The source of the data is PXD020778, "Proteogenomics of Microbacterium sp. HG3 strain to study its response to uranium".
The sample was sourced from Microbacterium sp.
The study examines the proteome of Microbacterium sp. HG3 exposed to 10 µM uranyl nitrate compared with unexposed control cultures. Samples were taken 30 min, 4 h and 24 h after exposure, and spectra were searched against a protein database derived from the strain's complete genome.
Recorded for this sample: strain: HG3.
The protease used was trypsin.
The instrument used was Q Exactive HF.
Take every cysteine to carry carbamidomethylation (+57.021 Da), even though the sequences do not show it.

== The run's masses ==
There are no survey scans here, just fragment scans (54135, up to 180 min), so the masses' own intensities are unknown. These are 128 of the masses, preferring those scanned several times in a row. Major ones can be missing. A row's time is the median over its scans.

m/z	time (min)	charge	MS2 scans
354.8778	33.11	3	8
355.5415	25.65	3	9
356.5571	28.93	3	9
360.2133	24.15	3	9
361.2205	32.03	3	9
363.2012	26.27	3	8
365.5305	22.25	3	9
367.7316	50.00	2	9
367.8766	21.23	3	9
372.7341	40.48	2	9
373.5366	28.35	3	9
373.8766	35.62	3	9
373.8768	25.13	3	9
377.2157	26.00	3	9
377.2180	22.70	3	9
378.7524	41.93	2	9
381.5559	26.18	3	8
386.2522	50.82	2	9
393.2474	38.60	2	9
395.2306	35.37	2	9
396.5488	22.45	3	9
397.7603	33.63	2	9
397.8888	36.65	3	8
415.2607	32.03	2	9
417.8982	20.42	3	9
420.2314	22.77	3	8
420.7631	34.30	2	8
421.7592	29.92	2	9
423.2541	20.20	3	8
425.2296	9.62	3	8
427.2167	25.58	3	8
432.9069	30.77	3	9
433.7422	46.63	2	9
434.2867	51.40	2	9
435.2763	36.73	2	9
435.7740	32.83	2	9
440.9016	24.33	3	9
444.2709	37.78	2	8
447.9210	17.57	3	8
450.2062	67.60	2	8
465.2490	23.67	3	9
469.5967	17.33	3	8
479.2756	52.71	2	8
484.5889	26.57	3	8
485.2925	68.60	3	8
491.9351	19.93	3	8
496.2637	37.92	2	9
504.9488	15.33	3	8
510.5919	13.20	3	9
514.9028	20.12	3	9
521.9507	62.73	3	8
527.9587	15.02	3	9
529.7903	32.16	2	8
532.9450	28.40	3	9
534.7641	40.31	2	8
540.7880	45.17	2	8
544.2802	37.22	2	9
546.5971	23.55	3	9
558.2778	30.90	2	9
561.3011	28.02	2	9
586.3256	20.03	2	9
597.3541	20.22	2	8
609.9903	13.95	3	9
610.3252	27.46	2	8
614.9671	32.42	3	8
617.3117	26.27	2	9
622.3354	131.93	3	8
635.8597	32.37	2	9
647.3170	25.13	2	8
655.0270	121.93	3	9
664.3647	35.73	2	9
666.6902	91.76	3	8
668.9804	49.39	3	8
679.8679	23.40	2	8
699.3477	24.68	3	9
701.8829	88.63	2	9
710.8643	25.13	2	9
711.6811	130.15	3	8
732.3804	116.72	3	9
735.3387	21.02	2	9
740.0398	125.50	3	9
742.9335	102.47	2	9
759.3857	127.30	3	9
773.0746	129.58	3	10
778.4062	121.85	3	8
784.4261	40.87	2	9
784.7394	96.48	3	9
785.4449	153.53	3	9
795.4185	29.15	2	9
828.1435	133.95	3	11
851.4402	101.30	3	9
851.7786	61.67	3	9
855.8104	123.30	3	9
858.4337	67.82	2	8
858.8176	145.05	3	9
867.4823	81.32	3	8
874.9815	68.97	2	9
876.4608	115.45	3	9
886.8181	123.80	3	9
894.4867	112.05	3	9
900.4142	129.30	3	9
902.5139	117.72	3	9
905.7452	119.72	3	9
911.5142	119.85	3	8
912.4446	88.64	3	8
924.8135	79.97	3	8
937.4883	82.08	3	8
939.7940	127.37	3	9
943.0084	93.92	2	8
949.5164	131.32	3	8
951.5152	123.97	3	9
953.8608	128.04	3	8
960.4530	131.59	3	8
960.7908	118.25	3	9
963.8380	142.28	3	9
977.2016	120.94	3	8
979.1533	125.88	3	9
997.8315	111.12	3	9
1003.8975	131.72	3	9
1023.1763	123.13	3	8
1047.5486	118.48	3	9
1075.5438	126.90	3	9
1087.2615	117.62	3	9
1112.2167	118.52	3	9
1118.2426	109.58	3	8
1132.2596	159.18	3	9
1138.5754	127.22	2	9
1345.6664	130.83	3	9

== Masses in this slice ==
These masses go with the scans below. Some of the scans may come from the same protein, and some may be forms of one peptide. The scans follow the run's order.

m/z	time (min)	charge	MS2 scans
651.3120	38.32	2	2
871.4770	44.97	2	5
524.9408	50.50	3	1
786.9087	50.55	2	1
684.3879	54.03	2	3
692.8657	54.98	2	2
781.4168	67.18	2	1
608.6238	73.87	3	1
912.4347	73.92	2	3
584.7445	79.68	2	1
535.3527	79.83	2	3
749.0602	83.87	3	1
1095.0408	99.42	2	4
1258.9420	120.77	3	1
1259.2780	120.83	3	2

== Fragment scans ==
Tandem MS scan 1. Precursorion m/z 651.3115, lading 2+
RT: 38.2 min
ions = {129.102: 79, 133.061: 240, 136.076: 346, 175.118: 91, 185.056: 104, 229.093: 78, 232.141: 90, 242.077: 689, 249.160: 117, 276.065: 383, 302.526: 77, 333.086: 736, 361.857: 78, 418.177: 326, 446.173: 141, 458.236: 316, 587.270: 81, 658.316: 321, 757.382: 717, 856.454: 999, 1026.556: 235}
Top candidate: DCGIVVAEPEGR
Probability correct: 99%
Matched peaks: 175.118 = y1, 232.141 = y2, 276.065 = b2, 333.086 = b3, 418.177 = a4, 446.173 = b4, 458.236 = y4, 658.316 = y6, 757.382 = y7, 856.454 = y8, 1026.556 = y10

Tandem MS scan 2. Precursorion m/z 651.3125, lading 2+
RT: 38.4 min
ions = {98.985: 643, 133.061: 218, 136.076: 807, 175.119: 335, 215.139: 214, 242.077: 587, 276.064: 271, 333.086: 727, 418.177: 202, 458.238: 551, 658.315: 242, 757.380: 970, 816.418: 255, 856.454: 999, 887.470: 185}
The same precursor as scan 1 and at about the same time. The peaks in common include scan 1's b2, b3, y1, y4, y6, y7 and y8.
Top candidate: DCGIVVAEPEGR
Probability correct: 99%
Matched peaks: 175.119 = y1, 276.064 = b2, 333.086 = b3, 458.238 = y4, 658.315 = y6, 757.380 = y7, 856.454 = y8

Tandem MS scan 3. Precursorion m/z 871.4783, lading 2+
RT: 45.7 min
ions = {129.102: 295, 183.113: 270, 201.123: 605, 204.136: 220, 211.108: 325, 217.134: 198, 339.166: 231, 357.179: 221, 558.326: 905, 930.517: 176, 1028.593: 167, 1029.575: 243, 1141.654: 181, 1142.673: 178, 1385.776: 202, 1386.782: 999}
Top candidate: EVQPFLVANSVPEKGK
Probability correct: 90%
Matched peaks: 129.102 = y1-H2O, 201.123 = a2, 204.136 = y2, 211.108 = b2-H2O, 339.166 = b3-H2O, 357.179 = b3, 558.326 = y5, 1028.593 = y10, 1141.654 = y11, 1385.776 = y13

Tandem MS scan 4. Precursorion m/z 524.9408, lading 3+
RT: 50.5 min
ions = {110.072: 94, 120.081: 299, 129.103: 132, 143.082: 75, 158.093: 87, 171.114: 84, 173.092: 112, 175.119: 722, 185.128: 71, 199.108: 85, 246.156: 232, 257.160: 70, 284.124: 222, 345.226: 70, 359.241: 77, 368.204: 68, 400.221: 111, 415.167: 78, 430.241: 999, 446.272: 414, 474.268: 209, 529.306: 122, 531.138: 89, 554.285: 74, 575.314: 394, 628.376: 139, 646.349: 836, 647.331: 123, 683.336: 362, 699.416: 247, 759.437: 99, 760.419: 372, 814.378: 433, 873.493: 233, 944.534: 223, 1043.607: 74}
Top candidate: GKVDPGEMLAETAVR
Probability correct: 98%
Matched peaks: 158.093 = y1-NH3, 171.114 = int(AV), 173.092 = int(TA), 175.119 = y1, 185.128 = int(LA), 257.160 = y2-NH3, 284.124 = int(PGE), 345.226 = y3, 400.221 = b4, 415.167 = int(PGEM), 446.272 = y4, 575.314 = y5, 646.349 = y6, 683.336 = b7, 759.437 = y7, 814.378 = b8
Likely also present: AAAGHPAALLAVVPTGR, 3+, precursor 524.64. Ions: 143.082 = b2, 430.241 = y4, 529.306 = y5, 628.376 = y6, 647.331 = b8, 699.416 = y7, 873.493 = b10, 944.534 = b11, 1043.607 = b12

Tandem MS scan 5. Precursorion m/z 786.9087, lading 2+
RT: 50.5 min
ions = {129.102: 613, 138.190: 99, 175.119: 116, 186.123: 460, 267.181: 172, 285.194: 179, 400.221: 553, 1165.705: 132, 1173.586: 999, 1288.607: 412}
Top candidate: GKVDPGEMLAETAVR
Probability correct: 90%
Matched peaks: 175.119 = y1, 186.123 = b2, 267.181 = b3-H2O, 285.194 = b3, 400.221 = b4, 1173.586 = y11, 1288.607 = y12

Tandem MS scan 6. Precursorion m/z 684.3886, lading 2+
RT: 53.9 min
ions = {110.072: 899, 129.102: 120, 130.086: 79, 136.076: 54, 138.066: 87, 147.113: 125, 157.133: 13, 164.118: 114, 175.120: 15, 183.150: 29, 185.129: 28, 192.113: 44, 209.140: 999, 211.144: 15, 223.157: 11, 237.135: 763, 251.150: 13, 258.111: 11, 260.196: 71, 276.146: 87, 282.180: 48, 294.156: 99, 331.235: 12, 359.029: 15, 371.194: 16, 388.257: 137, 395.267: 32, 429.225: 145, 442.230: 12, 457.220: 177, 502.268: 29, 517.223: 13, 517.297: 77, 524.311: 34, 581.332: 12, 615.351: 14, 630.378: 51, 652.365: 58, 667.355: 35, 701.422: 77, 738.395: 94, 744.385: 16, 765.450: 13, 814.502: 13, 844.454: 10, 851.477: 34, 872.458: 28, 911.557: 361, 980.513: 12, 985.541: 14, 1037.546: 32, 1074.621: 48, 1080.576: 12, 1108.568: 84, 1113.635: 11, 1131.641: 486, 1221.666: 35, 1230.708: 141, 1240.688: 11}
Top candidate: HVGYPIALEGALK
Probability correct: 99%
Matched peaks: 110.072 = imm. H, 129.102 = y1-H2O, 130.086 = y1-NH3, 136.076 = imm. Y, 147.113 = y1, 157.133 = int(IA-CO), 183.150 = int(PI-CO), 185.129 = int(IA), 209.140 = a2, 211.144 = int(PI), 237.135 = b2, 258.111 = int(EGA), 260.196 = y2, 276.146 = b3-H2O, 282.180 = int(PIA), 294.156 = b3, 331.235 = y3, 371.194 = int(ALEG), 388.257 = y4, 395.267 = int(PIAL), 429.225 = a4, 457.220 = b4, 517.297 = y5, 524.311 = int(PIALE), 581.332 = int(PIALEG), 630.378 = y6, 667.355 = b6, 701.422 = y7, 738.395 = b7, 814.502 = y8, 851.477 = b8, 911.557 = y9, 980.513 = b9, 1037.546 = b10, 1074.621 = y10, 1108.568 = b11, 1113.635 = y11-H2O, 1131.641 = y11, 1221.666 = b12, 1230.708 = y12

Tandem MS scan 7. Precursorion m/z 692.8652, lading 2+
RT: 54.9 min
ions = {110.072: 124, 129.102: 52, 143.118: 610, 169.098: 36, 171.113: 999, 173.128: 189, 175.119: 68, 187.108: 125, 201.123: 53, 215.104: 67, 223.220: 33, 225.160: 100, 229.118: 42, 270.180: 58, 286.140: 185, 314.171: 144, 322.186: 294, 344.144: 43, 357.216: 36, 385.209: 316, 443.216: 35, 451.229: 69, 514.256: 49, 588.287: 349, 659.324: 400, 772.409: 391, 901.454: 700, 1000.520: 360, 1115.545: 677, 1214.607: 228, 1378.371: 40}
Top candidate: VAVDVELAHEFR
Probability correct: 99%
Matched peaks: 110.072 = imm. H, 143.118 = a2, 171.113 = b2, 175.119 = y1, 187.108 = int(VD-CO), 201.123 = int(VE-CO), 215.104 = int(VD), 229.118 = int(VE), 270.180 = b3, 286.140 = int(AVD), 314.171 = int(VDV), 322.186 = y2, 344.144 = int(DVE), 385.209 = b4, 443.216 = int(VDVE), 451.229 = y3, 588.287 = y4, 659.324 = y5, 772.409 = y6, 901.454 = y7, 1000.520 = y8, 1115.545 = y9, 1214.607 = y10

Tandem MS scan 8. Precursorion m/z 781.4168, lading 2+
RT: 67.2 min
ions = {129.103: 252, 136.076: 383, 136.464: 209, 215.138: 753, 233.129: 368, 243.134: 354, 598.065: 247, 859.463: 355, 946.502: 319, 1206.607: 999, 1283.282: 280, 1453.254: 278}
Top candidate: EILPYSPNGPLYAK
Probability correct: 90%
Matched peaks: 129.103 = y1-H2O, 136.076 = imm. Y, 215.138 = a2, 243.134 = b2, 859.463 = y8, 946.502 = y9, 1206.607 = y11

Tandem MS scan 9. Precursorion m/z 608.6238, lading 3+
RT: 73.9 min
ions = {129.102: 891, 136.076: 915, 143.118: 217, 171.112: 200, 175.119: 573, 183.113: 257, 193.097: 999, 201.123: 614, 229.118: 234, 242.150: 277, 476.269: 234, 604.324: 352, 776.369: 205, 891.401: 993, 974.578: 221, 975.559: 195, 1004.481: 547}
Top candidate: GYDSAGVAVIDGDGALGMR
Probability correct: 90%
Matched peaks: 136.076 = imm. Y, 143.118 = int(VA-CO), 171.112 = int(VA), 175.119 = y1, 193.097 = a2, 201.123 = int(ID-CO), 229.118 = int(ID), 242.150 = int(GAL), 476.269 = y4, 604.324 = y6, 776.369 = y8, 891.401 = y9, 1004.481 = y10

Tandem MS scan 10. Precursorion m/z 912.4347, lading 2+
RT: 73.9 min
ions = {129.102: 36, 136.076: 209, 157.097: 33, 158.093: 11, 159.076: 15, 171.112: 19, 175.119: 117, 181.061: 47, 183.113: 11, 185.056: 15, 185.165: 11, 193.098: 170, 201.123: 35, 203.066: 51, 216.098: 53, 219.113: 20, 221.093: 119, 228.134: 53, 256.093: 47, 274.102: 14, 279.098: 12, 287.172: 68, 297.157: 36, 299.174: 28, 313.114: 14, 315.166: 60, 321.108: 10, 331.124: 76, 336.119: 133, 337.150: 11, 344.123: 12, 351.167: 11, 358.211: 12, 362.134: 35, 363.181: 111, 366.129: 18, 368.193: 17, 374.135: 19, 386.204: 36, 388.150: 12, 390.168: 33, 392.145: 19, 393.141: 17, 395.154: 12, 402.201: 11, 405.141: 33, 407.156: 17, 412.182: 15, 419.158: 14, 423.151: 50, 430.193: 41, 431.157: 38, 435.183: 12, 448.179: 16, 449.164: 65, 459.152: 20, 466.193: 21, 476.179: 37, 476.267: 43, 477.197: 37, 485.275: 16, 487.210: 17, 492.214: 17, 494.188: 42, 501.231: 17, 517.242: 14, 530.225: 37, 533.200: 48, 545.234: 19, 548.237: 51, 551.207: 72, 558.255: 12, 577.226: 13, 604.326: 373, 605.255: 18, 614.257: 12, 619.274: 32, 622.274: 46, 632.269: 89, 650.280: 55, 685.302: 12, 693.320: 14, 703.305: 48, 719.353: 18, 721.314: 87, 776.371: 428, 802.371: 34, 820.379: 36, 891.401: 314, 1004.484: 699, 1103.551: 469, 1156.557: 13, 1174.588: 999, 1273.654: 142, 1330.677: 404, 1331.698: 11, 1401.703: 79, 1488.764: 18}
Same neutral mass as scan 9, in a different charge state and at about the same time. Shared peaks include that scan's y1, y4, y6, y8, y9 and y10.
Top candidate: GYDSAGVAVIDGDGALGMR
Probability correct: 99%
Matched peaks: 129.102 = int(GV-CO), 136.076 = imm. Y, 157.097 = int(GV), 158.093 = y1-NH3, 159.076 = int(SA), 171.112 = int(VA), 175.119 = y1, 185.056 = int(DS-H2O), 193.098 = a2, 203.066 = int(DS), 216.098 = int(SAG), 221.093 = b2, 228.134 = int(AGV), 256.093 = int(DSA-H2O), 274.102 = int(DSA), 279.098 = int(YD), 299.174 = int(AGVA), 315.166 = int(SAGV), 331.124 = int(DSAG), 336.119 = b3, 363.181 = y3, 366.129 = int(YDS), 395.154 = a4, 405.141 = b4-H2O, 423.151 = b4, 466.193 = a5, 476.179 = b5-H2O, 476.267 = y4, 494.188 = b5, 533.200 = b6-H2O, 551.207 = b6, 604.326 = y6, 632.269 = b7-H2O, 650.280 = b7, 693.320 = a8, 703.305 = b8-H2O, 719.353 = y7, 721.314 = b8, 776.371 = y8, 802.371 = b9-H2O, 820.379 = b9, 891.401 = y9, 1004.484 = y10, 1103.551 = y11, 1174.588 = y12, 1273.654 = y13, 1330.677 = y14, 1401.703 = y15

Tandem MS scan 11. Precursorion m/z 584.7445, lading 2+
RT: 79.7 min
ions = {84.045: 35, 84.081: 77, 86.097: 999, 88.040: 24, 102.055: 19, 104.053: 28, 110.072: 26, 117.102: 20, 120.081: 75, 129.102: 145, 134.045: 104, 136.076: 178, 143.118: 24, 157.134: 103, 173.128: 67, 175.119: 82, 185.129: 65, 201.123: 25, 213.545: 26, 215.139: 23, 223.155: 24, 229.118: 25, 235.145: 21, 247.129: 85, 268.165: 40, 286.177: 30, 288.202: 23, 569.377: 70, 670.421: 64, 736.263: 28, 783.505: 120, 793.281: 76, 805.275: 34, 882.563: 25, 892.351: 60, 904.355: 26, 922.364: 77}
Top candidate: none found

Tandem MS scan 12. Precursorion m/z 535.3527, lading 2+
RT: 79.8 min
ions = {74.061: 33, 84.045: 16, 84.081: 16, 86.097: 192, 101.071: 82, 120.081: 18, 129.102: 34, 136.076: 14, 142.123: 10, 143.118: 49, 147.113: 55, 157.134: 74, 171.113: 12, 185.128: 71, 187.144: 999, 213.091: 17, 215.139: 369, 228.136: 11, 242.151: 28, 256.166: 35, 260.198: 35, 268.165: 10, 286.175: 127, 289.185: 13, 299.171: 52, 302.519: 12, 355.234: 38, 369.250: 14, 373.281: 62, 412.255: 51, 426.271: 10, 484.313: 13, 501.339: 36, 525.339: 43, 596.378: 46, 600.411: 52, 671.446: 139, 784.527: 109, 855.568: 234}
Top candidate: TLALAVQLLK
Probability correct: 99%
Matched peaks: 74.061 = a1, 84.045 = imm. Q-NH3, 84.081 = imm. K-NH3, 86.097 = imm. L/I, 101.071 = imm. Q, 129.102 = y1-H2O, 143.118 = int(AV-CO), 147.113 = y1, 157.134 = int(LA-CO), 171.113 = int(AV), 185.128 = int(LA), 187.144 = a2, 215.139 = b2, 228.136 = int(VQ), 242.151 = int(QL), 256.166 = int(ALA), 260.198 = y2, 268.165 = b3-H2O, 286.175 = b3, 299.171 = int(AVQ), 355.234 = int(QLL), 369.250 = int(LALA), 373.281 = y3, 412.255 = int(LAVQ), 484.313 = y4-NH3, 501.339 = y4, 600.411 = y5, 671.446 = y6, 784.527 = y7, 855.568 = y8

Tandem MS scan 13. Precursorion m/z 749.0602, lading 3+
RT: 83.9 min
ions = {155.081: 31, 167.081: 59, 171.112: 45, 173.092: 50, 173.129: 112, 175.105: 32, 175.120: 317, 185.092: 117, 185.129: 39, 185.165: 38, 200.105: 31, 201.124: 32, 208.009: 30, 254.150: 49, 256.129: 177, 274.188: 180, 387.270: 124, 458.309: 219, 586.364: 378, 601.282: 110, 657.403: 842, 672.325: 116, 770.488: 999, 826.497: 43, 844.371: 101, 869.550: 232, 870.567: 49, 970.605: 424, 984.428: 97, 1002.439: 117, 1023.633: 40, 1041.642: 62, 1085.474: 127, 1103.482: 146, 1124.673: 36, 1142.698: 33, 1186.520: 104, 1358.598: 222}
Top candidate: no peptide assigned

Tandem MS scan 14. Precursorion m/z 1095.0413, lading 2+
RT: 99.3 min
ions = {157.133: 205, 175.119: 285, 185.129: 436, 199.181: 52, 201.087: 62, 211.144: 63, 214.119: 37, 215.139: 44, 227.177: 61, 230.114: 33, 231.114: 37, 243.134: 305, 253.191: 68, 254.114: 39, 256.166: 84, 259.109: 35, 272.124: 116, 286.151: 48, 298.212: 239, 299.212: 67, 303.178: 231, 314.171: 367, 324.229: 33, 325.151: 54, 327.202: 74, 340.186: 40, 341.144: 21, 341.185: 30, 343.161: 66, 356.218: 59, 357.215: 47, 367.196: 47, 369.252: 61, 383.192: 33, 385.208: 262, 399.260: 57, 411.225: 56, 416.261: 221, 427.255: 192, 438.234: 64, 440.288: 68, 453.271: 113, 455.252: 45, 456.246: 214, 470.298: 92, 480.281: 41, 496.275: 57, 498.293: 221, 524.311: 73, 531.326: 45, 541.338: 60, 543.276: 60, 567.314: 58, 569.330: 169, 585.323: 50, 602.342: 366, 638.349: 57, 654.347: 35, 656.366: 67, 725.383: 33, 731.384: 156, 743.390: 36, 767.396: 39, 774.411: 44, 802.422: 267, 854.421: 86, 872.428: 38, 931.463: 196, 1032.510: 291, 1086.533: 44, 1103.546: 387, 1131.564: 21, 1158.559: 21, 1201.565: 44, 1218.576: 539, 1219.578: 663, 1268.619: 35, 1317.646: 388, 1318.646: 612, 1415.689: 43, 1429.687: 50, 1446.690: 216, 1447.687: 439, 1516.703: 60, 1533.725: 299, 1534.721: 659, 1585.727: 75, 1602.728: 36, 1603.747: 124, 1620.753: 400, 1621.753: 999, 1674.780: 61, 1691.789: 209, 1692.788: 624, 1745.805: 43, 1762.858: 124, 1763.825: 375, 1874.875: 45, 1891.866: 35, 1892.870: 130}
Top candidate: ALLEAASSEVDATEAEWLQR
Probability correct: 99%
Matched peaks: 157.133 = a2, 175.119 = y1, 185.129 = b2, 199.181 = int(LL-CO), 201.087 = int(EA), 215.139 = int(LE-CO), 227.177 = int(LL), 230.114 = int(AAS), 243.134 = int(LE), 254.114 = int(EAA-H2O), 272.124 = int(EAA), 286.151 = y2-NH3, 298.212 = b3, 303.178 = y2, 314.171 = int(LEA), 356.218 = int(LLE), 385.208 = int(LEAA), 399.260 = a4, 416.261 = y3, 427.255 = b4, 470.298 = a5, 480.281 = b5-H2O, 498.293 = b5, 541.338 = a6, 569.330 = b6, 602.342 = y4, 638.349 = b7-H2O, 656.366 = b7, 725.383 = b8-H2O, 731.384 = y5, 743.390 = b8, 802.422 = y6, 854.421 = b9-H2O, 931.463 = y7, 1032.510 = y8, 1086.533 = b11, 1103.546 = y9, 1218.576 = y10, 1219.578 = y10 M+1, 1317.646 = y11, 1318.646 = y11 M+1, 1446.690 = y12, 1516.703 = y13-NH3, 1533.725 = y13, 1602.728 = y14-H2O, 1620.753 = y14, 1691.789 = y15, 1745.805 = y16-NH3, 1891.866 = y17

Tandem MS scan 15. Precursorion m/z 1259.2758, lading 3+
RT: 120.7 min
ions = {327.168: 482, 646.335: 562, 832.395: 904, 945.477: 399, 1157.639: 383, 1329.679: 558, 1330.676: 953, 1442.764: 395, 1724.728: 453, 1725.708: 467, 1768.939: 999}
Top candidate: EHDPDILCLQECDVPALPTQIGDLVLADATQGNR picked at isotope +2
Probability correct: 55%
Matched peaks: 327.168 = int(PTQ), 646.335 = y6, 832.395 = y8, 945.477 = y9, 1157.639 = y11, 1329.679 = y13, 1330.676 = y13 M+1, 1442.764 = y14, 1724.728 = b14, 1768.939 = y17

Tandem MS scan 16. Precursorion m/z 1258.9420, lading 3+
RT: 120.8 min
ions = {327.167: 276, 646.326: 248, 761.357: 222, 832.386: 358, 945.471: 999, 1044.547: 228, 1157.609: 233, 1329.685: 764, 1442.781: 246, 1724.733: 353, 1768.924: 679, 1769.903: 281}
Top candidate: EHDPDILCLQECDVPALPTQIGDLVLADATQGNR picked at isotope +1
Probability correct: 85%
Matched peaks: 327.167 = int(PTQ), 646.326 = y6, 761.357 = y7, 832.386 = y8, 945.471 = y9, 1044.547 = y10, 1157.609 = y11, 1329.685 = y13, 1442.781 = y14, 1724.733 = b14, 1768.924 = y17

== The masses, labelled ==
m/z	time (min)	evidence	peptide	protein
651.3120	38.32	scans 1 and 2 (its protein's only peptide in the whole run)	DCGIVVAEPEGR	Winged helix-turn-helix transcriptional regulator (A0AAD3ZXF9) (rests on one peptide)
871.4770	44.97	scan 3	EVQPFLVANSVPEKGK	-
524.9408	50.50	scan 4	GKVDPGEMLAETAVR	NUDIX hydrolase (A0ACD4B481)
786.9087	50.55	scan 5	GKVDPGEMLAETAVR	NUDIX hydrolase (A0ACD4B481)
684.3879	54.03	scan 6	HVGYPIALEGALK	glmS
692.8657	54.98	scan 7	VAVDVELAHEFR	glmS
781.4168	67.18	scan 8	EILPYSPNGPLYAK	-
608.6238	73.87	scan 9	GYDSAGVAVIDGDGALGMR	glmS
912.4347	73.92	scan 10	GYDSAGVAVIDGDGALGMR	glmS
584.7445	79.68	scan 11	not assigned	-
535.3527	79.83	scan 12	TLALAVQLLK	Phosphoribosyltransferase (A0ACD4B9K3)
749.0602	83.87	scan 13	not assigned	-
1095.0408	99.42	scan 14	ALLEAASSEVDATEAEWLQR	-
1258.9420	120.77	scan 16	EHDPDILCLQECDVPALPTQIGDLVLADATQGNR picked at isotope +1	-
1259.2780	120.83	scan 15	EHDPDILCLQECDVPALPTQIGDLVLADATQGNR picked at isotope +2 (uncertain)	-

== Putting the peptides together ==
- Scans 6, 7, 9 and 10: 3 peptides of Glutamine--fructose-6-phosphate transaminase (Isomerizing) (glmS, A0ACD4B807, Microbacterium maritypicum). These scans cover residues 28-46, 324-335 and 476-488 of its 615 residues.